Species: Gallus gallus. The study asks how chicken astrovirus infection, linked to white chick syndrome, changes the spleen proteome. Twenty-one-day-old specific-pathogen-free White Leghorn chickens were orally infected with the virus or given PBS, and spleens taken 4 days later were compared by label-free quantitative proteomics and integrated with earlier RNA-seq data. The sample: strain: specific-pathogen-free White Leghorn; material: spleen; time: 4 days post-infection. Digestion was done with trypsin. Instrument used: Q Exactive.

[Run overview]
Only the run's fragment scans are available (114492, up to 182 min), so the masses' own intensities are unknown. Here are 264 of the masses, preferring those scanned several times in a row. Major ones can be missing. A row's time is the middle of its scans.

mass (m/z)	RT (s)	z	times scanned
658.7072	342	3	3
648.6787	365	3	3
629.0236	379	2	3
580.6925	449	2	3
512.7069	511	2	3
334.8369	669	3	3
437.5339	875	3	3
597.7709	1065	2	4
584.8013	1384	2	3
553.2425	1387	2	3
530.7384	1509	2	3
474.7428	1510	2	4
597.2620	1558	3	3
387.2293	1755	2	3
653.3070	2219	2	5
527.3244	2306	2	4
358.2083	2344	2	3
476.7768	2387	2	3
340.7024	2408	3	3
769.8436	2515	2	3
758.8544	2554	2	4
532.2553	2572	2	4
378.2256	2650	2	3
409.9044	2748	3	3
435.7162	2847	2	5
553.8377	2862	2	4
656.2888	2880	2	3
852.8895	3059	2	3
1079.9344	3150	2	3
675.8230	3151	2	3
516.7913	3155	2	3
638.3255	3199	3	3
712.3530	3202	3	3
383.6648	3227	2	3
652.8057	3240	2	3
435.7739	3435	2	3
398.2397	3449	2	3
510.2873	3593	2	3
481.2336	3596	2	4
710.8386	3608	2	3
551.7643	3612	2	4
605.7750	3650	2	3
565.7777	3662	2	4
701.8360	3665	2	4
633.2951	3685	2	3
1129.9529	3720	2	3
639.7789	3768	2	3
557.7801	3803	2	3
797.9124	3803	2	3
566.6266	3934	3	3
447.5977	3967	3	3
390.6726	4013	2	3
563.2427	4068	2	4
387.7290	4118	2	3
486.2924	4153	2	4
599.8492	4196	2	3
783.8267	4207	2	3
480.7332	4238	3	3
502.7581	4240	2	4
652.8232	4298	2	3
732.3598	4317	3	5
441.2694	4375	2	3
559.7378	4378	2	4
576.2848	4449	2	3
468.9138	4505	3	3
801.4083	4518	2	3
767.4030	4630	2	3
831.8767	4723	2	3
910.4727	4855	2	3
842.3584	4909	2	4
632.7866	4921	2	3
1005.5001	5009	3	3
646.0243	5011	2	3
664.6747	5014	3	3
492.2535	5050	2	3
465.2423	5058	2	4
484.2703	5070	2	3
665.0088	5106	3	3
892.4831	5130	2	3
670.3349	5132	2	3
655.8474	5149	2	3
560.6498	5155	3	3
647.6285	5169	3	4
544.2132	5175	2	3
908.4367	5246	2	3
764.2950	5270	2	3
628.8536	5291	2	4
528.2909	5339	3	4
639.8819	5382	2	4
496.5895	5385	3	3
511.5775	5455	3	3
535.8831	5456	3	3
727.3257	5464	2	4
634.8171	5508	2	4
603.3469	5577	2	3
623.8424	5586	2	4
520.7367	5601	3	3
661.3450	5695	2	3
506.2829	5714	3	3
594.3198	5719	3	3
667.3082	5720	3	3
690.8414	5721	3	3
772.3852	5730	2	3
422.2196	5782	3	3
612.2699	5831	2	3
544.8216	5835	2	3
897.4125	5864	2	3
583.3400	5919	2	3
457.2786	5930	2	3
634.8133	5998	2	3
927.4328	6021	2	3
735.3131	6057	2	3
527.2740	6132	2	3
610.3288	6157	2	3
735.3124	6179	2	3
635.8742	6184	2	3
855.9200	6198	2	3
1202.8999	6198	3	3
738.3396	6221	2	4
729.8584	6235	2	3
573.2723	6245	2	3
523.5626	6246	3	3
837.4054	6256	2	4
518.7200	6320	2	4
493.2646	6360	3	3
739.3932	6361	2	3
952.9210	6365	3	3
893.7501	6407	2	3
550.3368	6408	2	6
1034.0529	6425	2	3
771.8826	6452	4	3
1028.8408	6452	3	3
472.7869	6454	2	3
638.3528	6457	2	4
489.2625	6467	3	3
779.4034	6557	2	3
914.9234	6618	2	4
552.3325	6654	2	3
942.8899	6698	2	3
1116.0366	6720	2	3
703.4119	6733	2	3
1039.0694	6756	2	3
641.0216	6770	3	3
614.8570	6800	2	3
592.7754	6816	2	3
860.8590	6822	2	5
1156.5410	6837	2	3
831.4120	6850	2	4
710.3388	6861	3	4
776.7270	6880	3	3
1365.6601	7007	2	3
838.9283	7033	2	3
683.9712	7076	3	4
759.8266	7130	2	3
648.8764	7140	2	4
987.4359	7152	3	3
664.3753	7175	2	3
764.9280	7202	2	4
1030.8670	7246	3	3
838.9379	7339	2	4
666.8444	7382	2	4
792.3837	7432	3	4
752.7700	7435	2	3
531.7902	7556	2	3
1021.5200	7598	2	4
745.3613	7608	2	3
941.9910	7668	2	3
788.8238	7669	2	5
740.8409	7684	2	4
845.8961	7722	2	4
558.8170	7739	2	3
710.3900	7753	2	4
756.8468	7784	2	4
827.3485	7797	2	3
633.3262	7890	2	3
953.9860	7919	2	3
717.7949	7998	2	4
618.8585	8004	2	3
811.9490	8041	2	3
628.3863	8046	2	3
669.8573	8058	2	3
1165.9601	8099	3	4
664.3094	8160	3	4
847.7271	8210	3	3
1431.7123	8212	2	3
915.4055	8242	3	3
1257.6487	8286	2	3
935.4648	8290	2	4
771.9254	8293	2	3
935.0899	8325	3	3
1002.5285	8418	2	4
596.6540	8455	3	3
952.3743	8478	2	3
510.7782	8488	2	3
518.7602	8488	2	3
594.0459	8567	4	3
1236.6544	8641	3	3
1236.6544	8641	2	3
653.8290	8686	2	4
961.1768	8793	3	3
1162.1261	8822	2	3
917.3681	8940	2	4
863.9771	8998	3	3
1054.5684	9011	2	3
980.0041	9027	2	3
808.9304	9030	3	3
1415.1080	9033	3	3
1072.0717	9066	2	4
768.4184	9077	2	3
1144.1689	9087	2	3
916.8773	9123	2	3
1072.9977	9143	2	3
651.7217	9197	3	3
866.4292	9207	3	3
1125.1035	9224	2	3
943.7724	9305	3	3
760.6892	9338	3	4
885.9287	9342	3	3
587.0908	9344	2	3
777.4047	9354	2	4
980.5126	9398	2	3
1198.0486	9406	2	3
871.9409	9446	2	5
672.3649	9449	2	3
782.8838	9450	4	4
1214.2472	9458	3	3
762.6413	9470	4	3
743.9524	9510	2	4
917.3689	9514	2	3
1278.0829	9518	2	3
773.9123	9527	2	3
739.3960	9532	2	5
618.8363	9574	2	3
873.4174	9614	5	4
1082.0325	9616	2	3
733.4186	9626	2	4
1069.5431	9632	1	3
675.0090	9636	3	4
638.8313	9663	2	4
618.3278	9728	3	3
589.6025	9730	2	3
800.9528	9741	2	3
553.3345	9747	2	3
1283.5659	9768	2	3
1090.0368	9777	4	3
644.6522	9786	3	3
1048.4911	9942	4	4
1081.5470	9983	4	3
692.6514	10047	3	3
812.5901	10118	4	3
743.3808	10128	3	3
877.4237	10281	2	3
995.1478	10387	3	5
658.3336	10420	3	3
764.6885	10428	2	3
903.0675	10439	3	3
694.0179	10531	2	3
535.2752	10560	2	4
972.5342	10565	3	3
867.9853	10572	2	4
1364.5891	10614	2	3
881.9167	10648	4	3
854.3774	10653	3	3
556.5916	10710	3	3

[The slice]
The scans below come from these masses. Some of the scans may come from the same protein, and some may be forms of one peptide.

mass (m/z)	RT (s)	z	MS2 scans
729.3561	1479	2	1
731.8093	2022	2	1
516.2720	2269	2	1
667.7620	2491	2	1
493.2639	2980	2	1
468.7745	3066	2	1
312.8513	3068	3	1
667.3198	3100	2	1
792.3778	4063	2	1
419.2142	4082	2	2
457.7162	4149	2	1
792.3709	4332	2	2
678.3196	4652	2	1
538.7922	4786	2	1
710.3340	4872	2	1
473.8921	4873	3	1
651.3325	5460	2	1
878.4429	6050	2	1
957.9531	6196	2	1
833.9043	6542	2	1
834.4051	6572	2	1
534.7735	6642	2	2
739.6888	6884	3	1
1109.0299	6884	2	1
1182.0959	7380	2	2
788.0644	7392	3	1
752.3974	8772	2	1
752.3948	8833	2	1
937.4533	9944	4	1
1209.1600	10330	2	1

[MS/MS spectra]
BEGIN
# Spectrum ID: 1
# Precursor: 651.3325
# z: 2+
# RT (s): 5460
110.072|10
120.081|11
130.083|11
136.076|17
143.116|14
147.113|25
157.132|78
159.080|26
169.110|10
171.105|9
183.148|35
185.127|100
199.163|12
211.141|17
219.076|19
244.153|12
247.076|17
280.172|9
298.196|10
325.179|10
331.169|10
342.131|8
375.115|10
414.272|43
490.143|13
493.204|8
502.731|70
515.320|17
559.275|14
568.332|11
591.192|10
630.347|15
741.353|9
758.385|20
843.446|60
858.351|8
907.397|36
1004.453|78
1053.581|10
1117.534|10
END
Rank 1: AILPC[+45.9877]QDTPAVK - near certain
From: Leukotriene A(4) hydrolase (RCJMB04_17k12, Q5ZJJ6)
Peak assignments:
147.11  y1
157.13  a2
185.13  b2
375.12  int PC[+45.9877]Q
414.27  y4
490.14  int PC[+45.9877]QD
502.73  y9²⁺
515.32  y5
559.28  y10²⁺
591.19  int PC[+45.9877]QDT
630.35  y6
907.40  y8
1004.45  y9
1117.53  y10

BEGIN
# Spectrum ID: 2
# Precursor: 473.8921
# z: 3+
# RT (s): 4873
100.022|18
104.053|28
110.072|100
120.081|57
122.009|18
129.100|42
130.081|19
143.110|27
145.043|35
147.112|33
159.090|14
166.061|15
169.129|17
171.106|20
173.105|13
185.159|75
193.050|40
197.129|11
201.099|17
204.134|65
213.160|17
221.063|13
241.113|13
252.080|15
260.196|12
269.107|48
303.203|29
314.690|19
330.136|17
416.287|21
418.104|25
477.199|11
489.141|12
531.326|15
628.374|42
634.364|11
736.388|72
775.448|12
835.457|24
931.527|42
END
Rank 1: AC[+45.9877]MHPVTSMLVGK - near certain
From: Leukotriene A(4) hydrolase (RCJMB04_17k12, Q5ZJJ6)
Peak assignments:
104.05  immonium M
110.07  immonium H
147.11  y1
204.13  y2
303.20  y3
416.29  y4
418.10  int C[+45.9877]MH
489.14  b4
634.36  y6
931.53  y9

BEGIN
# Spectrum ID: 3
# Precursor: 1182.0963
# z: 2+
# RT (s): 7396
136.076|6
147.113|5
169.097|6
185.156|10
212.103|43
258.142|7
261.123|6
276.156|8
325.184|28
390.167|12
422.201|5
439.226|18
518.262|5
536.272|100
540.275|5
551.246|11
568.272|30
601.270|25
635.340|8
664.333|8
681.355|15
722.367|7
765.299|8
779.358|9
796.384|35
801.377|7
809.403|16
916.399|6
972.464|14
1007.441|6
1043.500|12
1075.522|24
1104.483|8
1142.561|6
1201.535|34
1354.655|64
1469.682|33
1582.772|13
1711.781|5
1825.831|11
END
Rank 1: LVPNLNEIDPDVAYSSVPYEK at M+1 - near certain
From: Leukotriene A(4) hydrolase (RCJMB04_17k12, Q5ZJJ6)
Peak assignments:
136.08  immonium Y
147.11  y1
212.10  int PN
258.14  y2-H2O
261.12  int PY
276.16  y2
325.18  int PNL
390.17  int PYE
439.23  y3
518.26  y4-H2O
536.27  y4
568.27  int PNLNE
635.34  y5
681.36  int PNLNEI
722.37  y6
809.40  y7
972.46  y8
1043.50  y9
1075.52  y19²⁺
1142.56  y10
1354.66  y12
1469.68  y13
1582.77  y14
1711.78  y15
1825.83  y16

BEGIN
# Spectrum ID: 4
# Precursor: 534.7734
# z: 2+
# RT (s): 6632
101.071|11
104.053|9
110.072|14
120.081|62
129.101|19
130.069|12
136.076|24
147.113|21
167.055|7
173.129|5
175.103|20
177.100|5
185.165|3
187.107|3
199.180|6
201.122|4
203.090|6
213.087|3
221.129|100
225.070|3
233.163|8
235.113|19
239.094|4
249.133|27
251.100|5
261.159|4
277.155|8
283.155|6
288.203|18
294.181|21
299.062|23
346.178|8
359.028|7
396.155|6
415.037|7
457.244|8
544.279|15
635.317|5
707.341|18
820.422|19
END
Rank 1: TFLYSYFK - near certain
From: Leukotriene A(4) hydrolase (RCJMB04_17k12, Q5ZJJ6)
Peak assignments:
120.08  immonium F
129.10  y1-H2O
136.08  immonium Y
147.11  y1
221.13  a2
233.16  int FL-CO
251.10  int YS
261.16  int FL
277.16  y2-NH3
294.18  y2
457.24  y3
544.28  y4
707.34  y5
820.42  y6

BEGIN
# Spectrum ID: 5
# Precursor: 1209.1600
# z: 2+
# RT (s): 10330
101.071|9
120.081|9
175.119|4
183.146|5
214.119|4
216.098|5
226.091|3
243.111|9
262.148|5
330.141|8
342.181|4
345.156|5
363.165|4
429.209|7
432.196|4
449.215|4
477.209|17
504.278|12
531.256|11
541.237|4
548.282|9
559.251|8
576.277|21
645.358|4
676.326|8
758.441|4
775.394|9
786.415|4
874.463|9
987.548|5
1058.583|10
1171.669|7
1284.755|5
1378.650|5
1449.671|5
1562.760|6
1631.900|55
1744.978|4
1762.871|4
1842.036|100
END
Rank 1: FSQNVPIPSYLIALVVGDLESR - near certain
From: Leukotriene A(4) hydrolase (RCJMB04_17k12, Q5ZJJ6)
Peak assignments:
101.07  immonium Q
120.08  immonium F
175.12  y1
214.12  int NV
216.10  int SQ
262.15  y2
330.14  int SQN
345.16  b3-H2O
363.17  b3
429.21  int SQNV
449.22  a4
477.21  b4
504.28  y4
548.28  a5
559.25  b5-NH3
576.28  b5
645.36  int PSYLIA
676.33  y6
775.39  y7
786.42  b7
874.46  y8
987.55  y9
1058.58  y10
1171.67  y11
1284.76  y12
1631.90  y15
1744.98  y16
1842.04  y17

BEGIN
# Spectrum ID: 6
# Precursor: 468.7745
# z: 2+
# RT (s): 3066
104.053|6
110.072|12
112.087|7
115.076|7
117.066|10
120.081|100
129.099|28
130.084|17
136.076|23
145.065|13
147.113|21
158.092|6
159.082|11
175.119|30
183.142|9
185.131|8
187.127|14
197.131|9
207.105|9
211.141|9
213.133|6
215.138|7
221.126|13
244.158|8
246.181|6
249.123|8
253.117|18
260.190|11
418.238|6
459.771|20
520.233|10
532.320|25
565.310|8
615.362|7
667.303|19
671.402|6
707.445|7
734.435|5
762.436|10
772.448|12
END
Rank 1: FTRPLFR - very likely
From: Leukotriene A(4) hydrolase (RCJMB04_17k12, Q5ZJJ6)
Peak assignments:
112.09  immonium R-NH3
120.08  immonium F
158.09  y1-NH3
175.12  y1
221.13  a2
249.12  b2
459.77  prec-H2O²⁺
532.32  y4
615.36  b5
671.40  y5-NH3
734.44  a6
762.44  b6
772.45  y6-NH3

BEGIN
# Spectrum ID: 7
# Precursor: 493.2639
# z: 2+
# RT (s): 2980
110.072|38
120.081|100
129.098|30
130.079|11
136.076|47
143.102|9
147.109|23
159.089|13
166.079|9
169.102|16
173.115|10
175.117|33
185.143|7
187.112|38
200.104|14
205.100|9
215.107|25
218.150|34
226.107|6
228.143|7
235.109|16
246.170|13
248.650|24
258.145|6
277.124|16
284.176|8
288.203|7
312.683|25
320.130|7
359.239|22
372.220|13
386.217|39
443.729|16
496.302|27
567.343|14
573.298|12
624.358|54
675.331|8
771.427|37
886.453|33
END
Rank 1: VDFGAHALR - near certain
From: Leukotriene A(4) hydrolase (RCJMB04_17k12, Q5ZJJ6)
Peak assignments:
110.07  immonium H
120.08  immonium F
175.12  y1
248.65  y4²⁺
284.18  y5²⁺
288.20  y2
312.68  y6²⁺
359.24  y3
386.22  y7²⁺
443.73  y8²⁺
496.30  y4
567.34  y5
624.36  y6
771.43  y7
886.45  y8

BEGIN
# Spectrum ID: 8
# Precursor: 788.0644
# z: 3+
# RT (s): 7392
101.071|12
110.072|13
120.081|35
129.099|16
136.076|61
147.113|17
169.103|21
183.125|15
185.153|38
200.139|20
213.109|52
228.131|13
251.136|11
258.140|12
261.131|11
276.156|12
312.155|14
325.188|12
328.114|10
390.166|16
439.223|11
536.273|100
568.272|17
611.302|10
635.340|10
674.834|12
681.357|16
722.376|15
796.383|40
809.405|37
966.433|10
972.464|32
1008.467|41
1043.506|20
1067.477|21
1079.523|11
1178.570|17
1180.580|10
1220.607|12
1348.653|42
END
Rank 1: LVPNLNEIDPDVAYSSVPYEK - near certain
From: Leukotriene A(4) hydrolase (RCJMB04_17k12, Q5ZJJ6)
Peak assignments:
136.08  immonium Y
147.11  y1
276.16  y2
312.16  int PDV
325.19  int PNL
328.11  int DPD
390.17  int PYE
439.22  y3
536.27  y4
568.27  int PNLNE
635.34  y5
681.36  int PNLNEI
722.38  y6
809.41  y7
972.46  y8
1043.51  y9
1220.61  b11

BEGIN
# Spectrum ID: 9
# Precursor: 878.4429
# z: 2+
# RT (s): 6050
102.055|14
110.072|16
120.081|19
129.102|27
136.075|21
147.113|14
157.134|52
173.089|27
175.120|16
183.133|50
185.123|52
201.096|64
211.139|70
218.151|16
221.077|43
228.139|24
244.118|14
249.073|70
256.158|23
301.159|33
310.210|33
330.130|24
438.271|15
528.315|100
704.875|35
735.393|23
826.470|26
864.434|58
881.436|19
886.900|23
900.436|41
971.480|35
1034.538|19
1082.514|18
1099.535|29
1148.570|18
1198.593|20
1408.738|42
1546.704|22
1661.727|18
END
Rank 1: C[+45.9877]VVPLVQAGEADPNVAK - near certain
From: Corrinoid adenosyltransferase MMAB (MMAB, A0A8V0ZJW7)
Peak assignments:
102.06  immonium E
129.10  y1-H2O
147.11  y1
218.15  y2
221.08  a2
249.07  b2
310.21  int VPL
330.13  b3-H2O
438.27  int PLVQ
528.32  y5
704.88  y14²⁺
900.44  y9
971.48  y10
1082.51  y11-NH3
1099.54  y11
1198.59  y12
1408.74  y14

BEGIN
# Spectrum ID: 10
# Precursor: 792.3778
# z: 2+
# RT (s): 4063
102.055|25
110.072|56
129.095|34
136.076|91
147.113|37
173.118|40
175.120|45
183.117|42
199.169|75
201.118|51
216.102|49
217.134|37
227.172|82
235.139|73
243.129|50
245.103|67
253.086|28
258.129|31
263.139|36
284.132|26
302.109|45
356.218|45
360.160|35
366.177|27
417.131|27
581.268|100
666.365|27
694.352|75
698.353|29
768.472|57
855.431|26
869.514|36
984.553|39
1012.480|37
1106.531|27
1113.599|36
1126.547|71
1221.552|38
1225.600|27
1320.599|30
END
Rank 1: VTANGQDAQFAFGEK at M+1 - toss-up; VTAN[+0.9840]GQDAQFAFGEK - long shot
Deamidation and a 13C precursor both add about 1 Da.
From: Leukotriene A(4) hydrolase (RCJMB04_17k12, Q5ZJJ6), if the peptide is right
Peak assignments, assuming the first:
102.06  immonium E
147.11  y1
698.35  y6
1012.48  y9

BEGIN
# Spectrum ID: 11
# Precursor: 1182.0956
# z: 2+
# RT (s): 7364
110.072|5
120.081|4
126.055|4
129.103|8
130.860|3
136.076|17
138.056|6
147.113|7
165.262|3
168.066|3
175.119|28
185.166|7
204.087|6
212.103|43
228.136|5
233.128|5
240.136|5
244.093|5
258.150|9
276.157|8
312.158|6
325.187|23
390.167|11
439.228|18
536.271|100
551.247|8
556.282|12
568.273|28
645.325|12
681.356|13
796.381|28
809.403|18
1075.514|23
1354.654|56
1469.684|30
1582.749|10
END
Rank 1: LVPNLNEIDPDVAYSSVPYEK at M+1 - very likely
From: Leukotriene A(4) hydrolase (RCJMB04_17k12, Q5ZJJ6)
Peak assignments:
129.10  y1-H2O
136.08  immonium Y
147.11  y1
185.17  a2
212.10  int PN
228.14  int NL
244.09  int NE
258.15  y2-H2O
276.16  y2
312.16  int PDV
325.19  int PNL
390.17  int PYE
439.23  int PNLN
536.27  y4
568.27  int PNLNE
681.36  int PNLNEI
809.40  y7
1075.51  y19²⁺
1354.65  y12
1469.68  y13
1582.75  y14

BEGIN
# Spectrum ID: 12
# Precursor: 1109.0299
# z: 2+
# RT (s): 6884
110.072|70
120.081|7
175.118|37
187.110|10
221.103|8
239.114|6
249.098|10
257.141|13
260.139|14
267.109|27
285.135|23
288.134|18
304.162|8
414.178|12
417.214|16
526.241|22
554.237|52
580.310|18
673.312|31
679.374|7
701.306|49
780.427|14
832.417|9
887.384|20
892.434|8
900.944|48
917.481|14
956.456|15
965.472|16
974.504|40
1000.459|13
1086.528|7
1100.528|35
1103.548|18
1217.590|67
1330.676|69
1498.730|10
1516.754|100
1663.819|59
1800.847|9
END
Rank 1: TWEHFWLNEGHTVYLER - near certain
From: Leukotriene A(4) hydrolase (RCJMB04_17k12, Q5ZJJ6)
Peak assignments:
110.07  immonium H
120.08  immonium F
175.12  y1
221.10  int HT-H2O
239.11  int HT
249.10  int EH-H2O
257.14  int HF-CO
260.14  a2
267.11  int EH
285.14  int HF
288.13  b2
304.16  y2
414.18  int EHF
526.24  a4
554.24  b4
580.31  y4
673.31  a5
679.37  y5
701.31  b5
780.43  y6
832.42  y13²⁺
887.38  b6
892.43  y14-NH3²⁺
900.94  y14²⁺
917.48  y7
956.46  y15-H2O²⁺
965.47  y15²⁺
974.50  y8
1000.46  b7
1086.53  y9-NH3
1100.53  prec-NH3²⁺
1103.55  y9
1217.59  y10
1330.68  y11
1498.73  y12-H2O
1516.75  y12
1663.82  y13

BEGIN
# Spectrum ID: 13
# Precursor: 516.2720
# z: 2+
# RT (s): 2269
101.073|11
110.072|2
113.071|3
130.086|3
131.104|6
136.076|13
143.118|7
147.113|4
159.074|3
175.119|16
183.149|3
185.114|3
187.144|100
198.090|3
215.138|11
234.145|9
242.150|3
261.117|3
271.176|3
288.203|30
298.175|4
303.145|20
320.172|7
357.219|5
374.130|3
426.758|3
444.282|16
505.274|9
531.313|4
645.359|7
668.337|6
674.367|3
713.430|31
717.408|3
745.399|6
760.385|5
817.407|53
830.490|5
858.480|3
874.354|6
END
Rank 1: TLGDNSPISK - near certain
From: Leukotriene A(4) hydrolase (RCJMB04_17k12, Q5ZJJ6)
Peak assignments:
130.09  y1-NH3
147.11  y1
187.14  a2
215.14  b2
234.15  y2
298.18  int SPI
374.13  int GDNS
444.28  y4
531.31  y5
645.36  y6
760.39  y7
817.41  y8

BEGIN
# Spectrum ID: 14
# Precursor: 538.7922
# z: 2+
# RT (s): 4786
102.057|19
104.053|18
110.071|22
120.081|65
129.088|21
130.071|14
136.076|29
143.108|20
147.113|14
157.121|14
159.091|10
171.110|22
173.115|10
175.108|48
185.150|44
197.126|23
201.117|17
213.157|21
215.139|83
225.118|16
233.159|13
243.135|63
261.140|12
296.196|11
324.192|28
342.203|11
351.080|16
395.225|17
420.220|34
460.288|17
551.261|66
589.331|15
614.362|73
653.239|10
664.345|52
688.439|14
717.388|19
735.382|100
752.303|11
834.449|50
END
Rank 1: ELVALMSASR - near certain
From: Leukotriene A(4) hydrolase (RCJMB04_17k12, Q5ZJJ6)
Peak assignments:
102.06  a1
104.05  immonium M
215.14  a2
243.14  b2
324.19  b3-H2O
342.20  b3
420.22  y4
551.26  y5
664.35  y6
735.38  y7
834.45  y8

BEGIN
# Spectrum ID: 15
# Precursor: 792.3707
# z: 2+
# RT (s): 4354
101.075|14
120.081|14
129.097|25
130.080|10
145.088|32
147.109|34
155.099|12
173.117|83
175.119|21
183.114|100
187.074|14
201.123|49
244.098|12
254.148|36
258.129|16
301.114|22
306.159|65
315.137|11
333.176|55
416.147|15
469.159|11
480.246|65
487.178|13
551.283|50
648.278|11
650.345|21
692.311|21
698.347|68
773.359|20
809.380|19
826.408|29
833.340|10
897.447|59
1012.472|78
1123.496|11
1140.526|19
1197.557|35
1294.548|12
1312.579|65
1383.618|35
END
Rank 1: VTAN[+0.9840]GQDAQFAFGEK - very likely
From: Leukotriene A(4) hydrolase (RCJMB04_17k12, Q5ZJJ6)
Peak assignments:
120.08  immonium F
183.11  b2-H2O
201.12  b2
254.15  b3-H2O
301.11  int N[+0.9840]GQ
333.18  y3
480.25  y4
551.28  y5
648.28  y12-NH3²⁺
692.31  y13²⁺
698.35  y6
809.38  y7-NH3
826.41  y7
897.45  y8
1012.47  y9
1123.50  y10-NH3
1140.53  y10
1197.56  y11
1312.58  y12
1383.62  y13

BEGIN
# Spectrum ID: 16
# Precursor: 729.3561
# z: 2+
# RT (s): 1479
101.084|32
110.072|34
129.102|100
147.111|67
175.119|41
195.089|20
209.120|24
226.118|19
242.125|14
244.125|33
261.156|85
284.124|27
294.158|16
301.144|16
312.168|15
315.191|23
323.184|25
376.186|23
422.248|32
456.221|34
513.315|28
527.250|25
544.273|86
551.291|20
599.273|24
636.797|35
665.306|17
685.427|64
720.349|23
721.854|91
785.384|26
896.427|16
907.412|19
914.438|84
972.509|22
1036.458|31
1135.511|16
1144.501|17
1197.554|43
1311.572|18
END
Rank 1: KGHVESFEPADNK - near certain
From: Signal recognition particle 14 kDa protein (SRP14, A0A8V0ZUE8)
Peak assignments:
110.07  immonium H
129.10  y1-H2O
147.11  y1
195.09  int GH
244.13  y2-NH3
261.16  y2
284.12  int PAD
294.16  int GHV
323.18  b3
376.19  y3
422.25  b4
527.25  y5-NH3
544.27  y5
551.29  b5
599.27  b11²⁺
636.80  y11²⁺
665.31  y12²⁺
720.35  prec-H2O²⁺
785.38  b7
896.43  b8-H2O
907.41  y8
914.44  b8
1036.46  y9
1135.51  y10
1197.55  b11
1311.57  b12

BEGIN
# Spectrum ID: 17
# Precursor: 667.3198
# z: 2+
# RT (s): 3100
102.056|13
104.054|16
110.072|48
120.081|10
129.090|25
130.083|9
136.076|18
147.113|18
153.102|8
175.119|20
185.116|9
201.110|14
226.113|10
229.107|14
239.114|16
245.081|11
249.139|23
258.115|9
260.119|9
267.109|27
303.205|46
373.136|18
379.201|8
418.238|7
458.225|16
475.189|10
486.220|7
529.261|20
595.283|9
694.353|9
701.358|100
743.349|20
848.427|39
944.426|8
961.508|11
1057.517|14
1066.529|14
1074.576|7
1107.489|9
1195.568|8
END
Rank 1: HESAAVVMETMK at M+1 - very likely
Peak assignments:
102.06  immonium E
104.05  immonium M
110.07  immonium H
147.11  y1
239.11  a2
267.11  b2
379.20  y3
595.28  b6
694.35  b7
1066.53  y10
1195.57  y11

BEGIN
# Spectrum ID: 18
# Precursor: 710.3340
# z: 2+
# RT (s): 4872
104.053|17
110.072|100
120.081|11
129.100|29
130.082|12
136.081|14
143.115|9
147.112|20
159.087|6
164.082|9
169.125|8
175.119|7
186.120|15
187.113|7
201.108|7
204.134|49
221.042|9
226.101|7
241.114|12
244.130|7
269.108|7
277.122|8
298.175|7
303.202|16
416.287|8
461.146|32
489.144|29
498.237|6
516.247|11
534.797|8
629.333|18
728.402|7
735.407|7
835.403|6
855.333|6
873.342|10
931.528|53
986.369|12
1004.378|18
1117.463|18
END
Same neutral mass as scan 2, at another charge and at about the same time. Recurring here: scan 2's b4, y1, y2, y3, y4 and y9.
Rank 1: AC[+45.9877]MHPVTSMLVGK - near certain
From: Leukotriene A(4) hydrolase (RCJMB04_17k12, Q5ZJJ6)
Peak assignments:
104.05  immonium M
110.07  immonium H
147.11  y1
204.13  y2
221.04  b2
241.11  int MH-CO
269.11  int MH
298.18  int PVT
303.20  y3
416.29  y4
461.15  a4
489.14  b4
516.25  int PVTSM
534.80  y10²⁺
629.33  int PVTSML
735.41  y7
855.33  b8-H2O
873.34  b8
931.53  y9
986.37  b9-H2O
1004.38  b9
1117.46  b10

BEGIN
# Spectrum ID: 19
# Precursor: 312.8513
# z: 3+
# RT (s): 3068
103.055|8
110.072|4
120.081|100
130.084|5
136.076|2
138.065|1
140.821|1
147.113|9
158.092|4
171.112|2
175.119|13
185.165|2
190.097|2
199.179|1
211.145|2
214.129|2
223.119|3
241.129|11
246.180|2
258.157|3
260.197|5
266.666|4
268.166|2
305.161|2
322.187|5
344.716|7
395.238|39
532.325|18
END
Rank 1: FTRPLFR - near certain
From: Leukotriene A(4) hydrolase (RCJMB04_17k12, Q5ZJJ6)
Peak assignments:
120.08  immonium F
158.09  y1-NH3
175.12  y1
211.15  int PL
258.16  int TR
266.67  y4²⁺
305.16  y2-NH3
322.19  y2
344.72  y5²⁺
395.24  y6²⁺
532.33  y4

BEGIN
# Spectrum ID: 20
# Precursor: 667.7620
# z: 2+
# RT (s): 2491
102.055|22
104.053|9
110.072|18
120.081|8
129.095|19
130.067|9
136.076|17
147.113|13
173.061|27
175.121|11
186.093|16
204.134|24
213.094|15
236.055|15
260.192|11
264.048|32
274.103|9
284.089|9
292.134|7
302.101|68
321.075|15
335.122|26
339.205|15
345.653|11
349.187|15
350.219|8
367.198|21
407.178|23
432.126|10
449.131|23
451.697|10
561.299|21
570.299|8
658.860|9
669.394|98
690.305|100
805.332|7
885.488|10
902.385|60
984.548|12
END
Rank 1: DGEMPDPEDSSR - near certain
From: Leukotriene A(4) hydrolase (RCJMB04_17k12, Q5ZJJ6)
Peak assignments:
102.06  immonium E
104.05  immonium M
175.12  y1
274.10  a3
284.09  b3-H2O
302.10  b3
345.65  y6²⁺
349.19  y3
451.70  y8²⁺
690.31  y6
805.33  y7
902.39  y8

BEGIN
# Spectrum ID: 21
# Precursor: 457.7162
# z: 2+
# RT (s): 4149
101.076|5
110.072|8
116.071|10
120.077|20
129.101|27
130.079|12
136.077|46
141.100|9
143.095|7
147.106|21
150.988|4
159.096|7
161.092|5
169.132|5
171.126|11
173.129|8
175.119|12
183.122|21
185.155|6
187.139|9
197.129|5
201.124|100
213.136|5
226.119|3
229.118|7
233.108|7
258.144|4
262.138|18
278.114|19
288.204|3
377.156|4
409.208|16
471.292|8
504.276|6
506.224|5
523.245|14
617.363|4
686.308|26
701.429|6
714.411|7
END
Rank 1: DLYNFDK - very likely
From: Leukotriene A(4) hydrolase (RCJMB04_17k12, Q5ZJJ6)
Peak assignments:
129.10  y1-H2O
136.08  immonium Y
201.12  a2
229.12  b2
262.14  y2
278.11  int YN
409.21  y3
506.22  b4
523.25  y4
686.31  y5

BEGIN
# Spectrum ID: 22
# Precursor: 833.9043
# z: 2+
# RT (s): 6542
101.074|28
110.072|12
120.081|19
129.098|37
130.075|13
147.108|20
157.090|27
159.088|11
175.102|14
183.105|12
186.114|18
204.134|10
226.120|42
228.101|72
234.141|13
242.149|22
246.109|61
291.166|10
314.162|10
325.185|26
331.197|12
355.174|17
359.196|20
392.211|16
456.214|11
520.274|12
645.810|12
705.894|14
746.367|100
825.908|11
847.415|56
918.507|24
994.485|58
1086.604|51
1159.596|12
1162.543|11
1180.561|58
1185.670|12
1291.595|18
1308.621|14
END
Rank 1: SSALQWFTPEQTSGK - near certain
From: Leukotriene A(4) hydrolase (RCJMB04_17k12, Q5ZJJ6)
Peak assignments:
120.08  immonium F
204.13  y2
228.10  b3-H2O
242.15  int LQ
246.11  b3
291.17  y3
331.20  a4
359.20  b4
392.21  y4
520.27  y5
645.81  y11-H2O²⁺
746.37  y7
847.42  y8
994.49  y9
1162.54  y10-H2O
1180.56  y10
1291.60  y11-NH3
1308.62  y11

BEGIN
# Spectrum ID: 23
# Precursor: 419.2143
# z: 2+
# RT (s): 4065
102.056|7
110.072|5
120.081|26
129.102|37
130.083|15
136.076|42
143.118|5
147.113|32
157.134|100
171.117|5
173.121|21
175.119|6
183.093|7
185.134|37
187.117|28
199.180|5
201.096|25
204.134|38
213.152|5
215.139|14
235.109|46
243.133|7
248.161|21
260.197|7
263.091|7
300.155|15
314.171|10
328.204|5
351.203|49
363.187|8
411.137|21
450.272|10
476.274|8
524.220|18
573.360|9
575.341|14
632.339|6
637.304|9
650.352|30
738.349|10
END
Rank 1: C[+45.9877]LVLDTK - very likely
From: Leukotriene A(4) hydrolase (RCJMB04_17k12, Q5ZJJ6)
Peak assignments:
129.10  y1-H2O
147.11  y1
248.16  y2
263.09  b2
363.19  y3
476.27  y4
575.34  y5
Looks chimeric with: ALEAVFGK [z=2] - y2 204.13, b3 314.17, y3 351.20, y4 450.27, y6 650.35

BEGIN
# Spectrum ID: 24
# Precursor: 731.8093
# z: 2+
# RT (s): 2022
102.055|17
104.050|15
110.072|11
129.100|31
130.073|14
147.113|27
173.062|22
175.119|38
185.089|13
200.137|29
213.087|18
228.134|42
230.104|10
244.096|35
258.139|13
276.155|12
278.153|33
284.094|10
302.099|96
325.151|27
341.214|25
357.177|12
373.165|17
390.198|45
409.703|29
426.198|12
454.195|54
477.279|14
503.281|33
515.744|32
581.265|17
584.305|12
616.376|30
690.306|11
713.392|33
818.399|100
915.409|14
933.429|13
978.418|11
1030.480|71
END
Compared with scan 20, the neutral mass is about 128.09 Da heavier. Shared peaks include that scan's b3. Shifted by that mass, divided by the ion's charge: that scan's y3 to 477.28 (y4 here), y6 to 818.40 (y7 here), y6²⁺ to 409.70 (y7²⁺ here), y7 to 933.43 (y8 here), y8 to 1030.48 (y9 here).
Rank 1: DGEMPDPEDSSRK - near certain
From: Leukotriene A(4) hydrolase (RCJMB04_17k12, Q5ZJJ6)
Peak assignments:
102.06  immonium E
147.11  y1
302.10  b3
409.70  y7²⁺
477.28  y4
515.74  y9²⁺
581.27  y10²⁺
818.40  y7
915.41  y8-H2O
933.43  y8
1030.48  y9

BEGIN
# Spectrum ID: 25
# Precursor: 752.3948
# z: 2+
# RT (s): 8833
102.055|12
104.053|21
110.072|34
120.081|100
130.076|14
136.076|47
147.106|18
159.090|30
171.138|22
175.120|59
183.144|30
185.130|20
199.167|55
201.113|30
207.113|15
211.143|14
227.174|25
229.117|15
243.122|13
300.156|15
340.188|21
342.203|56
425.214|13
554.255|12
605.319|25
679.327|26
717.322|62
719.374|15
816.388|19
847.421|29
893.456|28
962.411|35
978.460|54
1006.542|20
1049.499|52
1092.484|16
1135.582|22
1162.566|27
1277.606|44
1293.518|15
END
Rank 1: GTPLEITLPFEMR - very likely
From: Leukotriene A(4) hydrolase (RCJMB04_17k12, Q5ZJJ6)
Peak assignments:
102.06  immonium E
104.05  immonium M
120.08  immonium F
175.12  y1
340.19  int PLE
679.33  y5
893.46  y7
1006.54  y8
1135.58  y9

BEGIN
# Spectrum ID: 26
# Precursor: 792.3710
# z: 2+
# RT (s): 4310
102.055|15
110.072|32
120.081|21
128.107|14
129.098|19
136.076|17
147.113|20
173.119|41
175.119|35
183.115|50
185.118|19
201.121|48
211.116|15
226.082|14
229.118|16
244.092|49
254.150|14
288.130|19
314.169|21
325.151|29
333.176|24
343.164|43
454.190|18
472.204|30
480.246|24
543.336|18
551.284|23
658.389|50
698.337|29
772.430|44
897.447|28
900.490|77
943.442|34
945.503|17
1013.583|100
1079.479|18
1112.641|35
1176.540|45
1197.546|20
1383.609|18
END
Same precursor as scan 15. Shared peaks include scan 15's b2, y3, y4, y5, y6, y8, y11 and y13.
Rank 1: VTAN[+0.9840]GQDAQFAFGEK - near certain
From: Leukotriene A(4) hydrolase (RCJMB04_17k12, Q5ZJJ6)
Peak assignments:
102.06  immonium E
120.08  immonium F
147.11  y1
183.12  b2-H2O
201.12  b2
244.09  int AN[+0.9840]G
254.15  b3-H2O
333.18  y3
480.25  y4
551.28  y5
698.34  y6
897.45  y8
1197.55  y11
1383.61  y13

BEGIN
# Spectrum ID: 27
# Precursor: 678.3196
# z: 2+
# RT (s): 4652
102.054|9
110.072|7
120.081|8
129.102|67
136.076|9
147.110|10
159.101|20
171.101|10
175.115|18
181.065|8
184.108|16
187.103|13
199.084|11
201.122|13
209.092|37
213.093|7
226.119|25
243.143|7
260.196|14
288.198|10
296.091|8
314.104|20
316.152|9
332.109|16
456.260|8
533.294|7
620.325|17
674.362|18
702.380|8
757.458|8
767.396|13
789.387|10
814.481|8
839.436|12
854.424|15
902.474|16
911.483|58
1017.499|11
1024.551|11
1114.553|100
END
Rank 1: ESDLGSFSSADLK - near certain
From: Leukotriene A(4) hydrolase (RCJMB04_17k12, Q5ZJJ6)
Peak assignments:
102.05  a1
120.08  immonium F
129.10  y1-H2O
260.20  y2
332.11  b3
533.29  y5
620.33  y6
767.40  y7
854.42  y8

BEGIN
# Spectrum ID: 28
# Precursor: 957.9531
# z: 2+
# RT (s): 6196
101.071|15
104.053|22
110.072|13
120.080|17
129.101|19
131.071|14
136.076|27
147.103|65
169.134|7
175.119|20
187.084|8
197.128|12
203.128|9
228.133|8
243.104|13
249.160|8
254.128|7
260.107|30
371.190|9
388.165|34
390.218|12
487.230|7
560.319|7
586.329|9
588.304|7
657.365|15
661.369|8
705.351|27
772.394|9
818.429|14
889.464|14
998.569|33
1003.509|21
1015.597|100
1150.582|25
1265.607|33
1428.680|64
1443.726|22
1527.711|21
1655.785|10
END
Rank 1: MQQVYDFNAISNSEIR - near certain
From: Leukotriene A(4) hydrolase (RCJMB04_17k12, Q5ZJJ6)
Peak assignments:
101.07  immonium Q
104.05  immonium M
120.08  immonium F
136.08  immonium Y
175.12  y1
228.13  int QV
260.11  b2
388.17  b3
487.23  b4
705.35  y6
818.43  y7
889.46  y8
1003.51  y9
1150.58  y10
1265.61  y11
1428.68  y12
1655.79  y14

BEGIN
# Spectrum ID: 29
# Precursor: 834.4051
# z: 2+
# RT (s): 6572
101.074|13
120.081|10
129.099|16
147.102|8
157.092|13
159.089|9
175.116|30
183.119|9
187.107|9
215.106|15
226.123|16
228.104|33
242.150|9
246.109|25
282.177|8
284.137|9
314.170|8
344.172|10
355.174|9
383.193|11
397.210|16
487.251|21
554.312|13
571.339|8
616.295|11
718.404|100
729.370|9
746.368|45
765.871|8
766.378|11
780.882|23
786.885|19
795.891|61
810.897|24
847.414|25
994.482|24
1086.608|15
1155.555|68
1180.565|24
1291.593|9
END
Rank 1: SSALQWFTPEQTSGK at M+1 - very likely
From: Leukotriene A(4) hydrolase (RCJMB04_17k12, Q5ZJJ6)
Peak assignments:
120.08  immonium F
159.09  immonium W
187.11  y2-NH3
246.11  b3
487.25  b5
746.37  y7
847.41  y8
994.48  y9
1180.57  y10
1291.59  y11-NH3

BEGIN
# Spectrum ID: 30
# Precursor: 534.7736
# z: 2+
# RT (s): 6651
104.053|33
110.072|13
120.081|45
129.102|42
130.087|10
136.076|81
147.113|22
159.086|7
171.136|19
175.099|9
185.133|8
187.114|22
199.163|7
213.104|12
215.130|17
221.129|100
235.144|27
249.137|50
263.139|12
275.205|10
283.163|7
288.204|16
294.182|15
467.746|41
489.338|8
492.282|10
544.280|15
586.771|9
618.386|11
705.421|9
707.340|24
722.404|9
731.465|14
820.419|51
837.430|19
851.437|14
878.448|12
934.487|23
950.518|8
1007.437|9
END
Same precursor as scan 4 and at about the same time. The peaks in common include that scan's y1, y2, y4, y5 and y6.
Rank 1: TFLYSYFK - near certain
From: Leukotriene A(4) hydrolase (RCJMB04_17k12, Q5ZJJ6)
Peak assignments:
120.08  immonium F
129.10  y1-H2O
130.09  y1-NH3
136.08  immonium Y
147.11  y1
221.13  a2
294.18  y2
544.28  y4
707.34  y5
820.42  y6

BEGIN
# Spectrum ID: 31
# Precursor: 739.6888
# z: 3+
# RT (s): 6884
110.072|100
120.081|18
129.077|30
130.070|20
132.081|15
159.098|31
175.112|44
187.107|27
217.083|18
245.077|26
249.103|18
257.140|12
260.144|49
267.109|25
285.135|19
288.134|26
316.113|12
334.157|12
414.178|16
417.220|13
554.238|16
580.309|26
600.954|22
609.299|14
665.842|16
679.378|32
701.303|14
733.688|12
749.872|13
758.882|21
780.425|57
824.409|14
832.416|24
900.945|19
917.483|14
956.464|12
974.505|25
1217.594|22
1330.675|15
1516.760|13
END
Same neutral mass as scan 12, at another charge and at about the same time. The peaks in common include that scan's y6, y7, y8, y10, y11, y12, y13²⁺ and y14²⁺.
Rank 1: TWEHFWLNEGHTVYLER - near certain
From: Leukotriene A(4) hydrolase (RCJMB04_17k12, Q5ZJJ6)
Peak assignments:
110.07  immonium H
120.08  immonium F
257.14  int HF-CO
267.11  int EH
285.14  int HF
288.13  b2
334.16  int FW
414.18  int EHF
554.24  b4
580.31  y4
609.30  y10²⁺
665.84  y11²⁺
679.38  y5
701.30  b5
733.69  prec-H2O³⁺
749.87  y12-H2O²⁺
758.88  y12²⁺
780.43  y6
832.42  y13²⁺
900.95  y14²⁺
917.48  y7
956.46  y15-H2O²⁺
974.51  y8
1217.59  y10
1330.68  y11
1516.76  y12

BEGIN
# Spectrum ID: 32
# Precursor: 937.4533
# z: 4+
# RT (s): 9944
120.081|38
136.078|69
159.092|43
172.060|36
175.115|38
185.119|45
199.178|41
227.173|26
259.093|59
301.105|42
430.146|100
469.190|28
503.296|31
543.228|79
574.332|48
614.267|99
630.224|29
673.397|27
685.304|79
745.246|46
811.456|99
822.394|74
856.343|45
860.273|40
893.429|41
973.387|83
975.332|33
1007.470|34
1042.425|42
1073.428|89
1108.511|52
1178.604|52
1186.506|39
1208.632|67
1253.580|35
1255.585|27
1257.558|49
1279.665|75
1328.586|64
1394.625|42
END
Rank 1: VDWNSWLHAPGMPPVKPTYDMTLTNAC[+45.9877]VALSQR at M+2 - very likely
From: Leukotriene A(4) hydrolase (RCJMB04_17k12, Q5ZJJ6)
Peak assignments:
159.09  immonium W
503.30  y4
574.33  y5
673.40  y6
822.39  y7
893.43  y8
1007.47  y9
1108.51  y10
1253.58  b22-H2O²⁺
1394.63  b12

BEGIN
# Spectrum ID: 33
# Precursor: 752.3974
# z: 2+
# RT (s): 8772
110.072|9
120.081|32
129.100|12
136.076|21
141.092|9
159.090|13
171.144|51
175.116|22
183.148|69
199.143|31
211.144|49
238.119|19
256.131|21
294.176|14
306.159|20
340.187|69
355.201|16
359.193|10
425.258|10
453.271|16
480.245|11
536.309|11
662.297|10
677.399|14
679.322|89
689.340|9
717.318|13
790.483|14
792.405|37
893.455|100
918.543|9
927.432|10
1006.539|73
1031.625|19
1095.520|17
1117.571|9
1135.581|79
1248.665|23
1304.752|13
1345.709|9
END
The same precursor as scan 25. The peaks in common include scan 25's y5, y7, y8 and y9.
Rank 1: GTPLEITLPFEMR - near certain
From: Leukotriene A(4) hydrolase (RCJMB04_17k12, Q5ZJJ6)
Peak assignments:
120.08  immonium F
183.15  int PL-CO
211.14  int PL
238.12  b3-H2O
256.13  b3
306.16  y2
340.19  int PLE
453.27  int PLEI
480.25  b5-H2O
662.30  y5-NH3
679.32  y5
792.41  y6
893.46  y7
1006.54  y8
1117.57  y9-H2O
1135.58  y9
1248.67  y10
1345.71  y11
Looks chimeric with: VVSSVLQLGNIVFK [z=2] - b2 199.14, y6 677.40, y7 790.48, y8 918.54, y9 1031.63, y12 1304.75

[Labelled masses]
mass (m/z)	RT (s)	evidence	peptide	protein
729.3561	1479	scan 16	KGHVESFEPADNK	SRP14
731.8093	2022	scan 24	DGEMPDPEDSSRK	Leukotriene A(4) hydrolase (Q5ZJJ6)
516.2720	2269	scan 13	TLGDNSPISK	Leukotriene A(4) hydrolase (Q5ZJJ6)
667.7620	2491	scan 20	DGEMPDPEDSSR	Leukotriene A(4) hydrolase (Q5ZJJ6)
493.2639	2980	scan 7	VDFGAHALR	Leukotriene A(4) hydrolase (Q5ZJJ6)
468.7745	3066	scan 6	FTRPLFR	Leukotriene A(4) hydrolase (Q5ZJJ6)
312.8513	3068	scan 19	FTRPLFR	Leukotriene A(4) hydrolase (Q5ZJJ6)
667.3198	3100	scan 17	HESAAVVMETMK at M+1	-
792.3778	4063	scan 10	VTANGQDAQFAFGEK at M+1 (uncertain)	Leukotriene A(4) hydrolase (Q5ZJJ6), if the peptide is right
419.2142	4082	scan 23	C[+45.9877]LVLDTK	Leukotriene A(4) hydrolase (Q5ZJJ6)
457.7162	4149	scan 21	DLYNFDK	Leukotriene A(4) hydrolase (Q5ZJJ6)
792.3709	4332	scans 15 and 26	VTAN[+0.9840]GQDAQFAFGEK	Leukotriene A(4) hydrolase (Q5ZJJ6)
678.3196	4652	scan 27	ESDLGSFSSADLK	Leukotriene A(4) hydrolase (Q5ZJJ6)
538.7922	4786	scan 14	ELVALMSASR	Leukotriene A(4) hydrolase (Q5ZJJ6)
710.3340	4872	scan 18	AC[+45.9877]MHPVTSMLVGK	Leukotriene A(4) hydrolase (Q5ZJJ6)
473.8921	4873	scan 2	AC[+45.9877]MHPVTSMLVGK	Leukotriene A(4) hydrolase (Q5ZJJ6)
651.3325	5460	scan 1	AILPC[+45.9877]QDTPAVK	Leukotriene A(4) hydrolase (Q5ZJJ6)
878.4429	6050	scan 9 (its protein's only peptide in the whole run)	C[+45.9877]VVPLVQAGEADPNVAK	MMAB (rests on one peptide)
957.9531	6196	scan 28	MQQVYDFNAISNSEIR	Leukotriene A(4) hydrolase (Q5ZJJ6)
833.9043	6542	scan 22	SSALQWFTPEQTSGK	Leukotriene A(4) hydrolase (Q5ZJJ6)
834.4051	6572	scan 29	SSALQWFTPEQTSGK at M+1	Leukotriene A(4) hydrolase (Q5ZJJ6)
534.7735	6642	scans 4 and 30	TFLYSYFK	Leukotriene A(4) hydrolase (Q5ZJJ6)
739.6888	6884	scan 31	TWEHFWLNEGHTVYLER	Leukotriene A(4) hydrolase (Q5ZJJ6)
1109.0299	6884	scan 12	TWEHFWLNEGHTVYLER	Leukotriene A(4) hydrolase (Q5ZJJ6)
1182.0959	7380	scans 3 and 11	LVPNLNEIDPDVAYSSVPYEK at M+1	Leukotriene A(4) hydrolase (Q5ZJJ6)
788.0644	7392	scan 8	LVPNLNEIDPDVAYSSVPYEK	Leukotriene A(4) hydrolase (Q5ZJJ6)
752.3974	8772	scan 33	GTPLEITLPFEMR	Leukotriene A(4) hydrolase (Q5ZJJ6)
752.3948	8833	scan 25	GTPLEITLPFEMR	Leukotriene A(4) hydrolase (Q5ZJJ6)
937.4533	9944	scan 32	VDWNSWLHAPGMPPVKPTYDMTLTNAC[+45.9877]VALSQR at M+2	Leukotriene A(4) hydrolase (Q5ZJJ6)
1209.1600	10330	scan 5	FSQNVPIPSYLIALVVGDLESR	Leukotriene A(4) hydrolase (Q5ZJJ6)

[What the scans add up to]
- Scans 1, 2, 3, 4, 5, 6, 7, 8, 11, 12, 13, 14, 15, 18, 19, 20, 21, 22, 23, 24, 25, 26, 27, 28, 29, 30, 31, 32 and 33: 20 peptides of Leukotriene A(4) hydrolase (RCJMB04_17k12, Q5ZJJ6). These scans cover residues 28-36, 52-58, 65-79, 84-96, 113-127, 143-154, 166-188, 192-213, 311-327, 356-386, 427-434, 443-475, 481-493, 521-536, 567-580 and 594-606 of its 612 residues. Scan 10 may belong here too.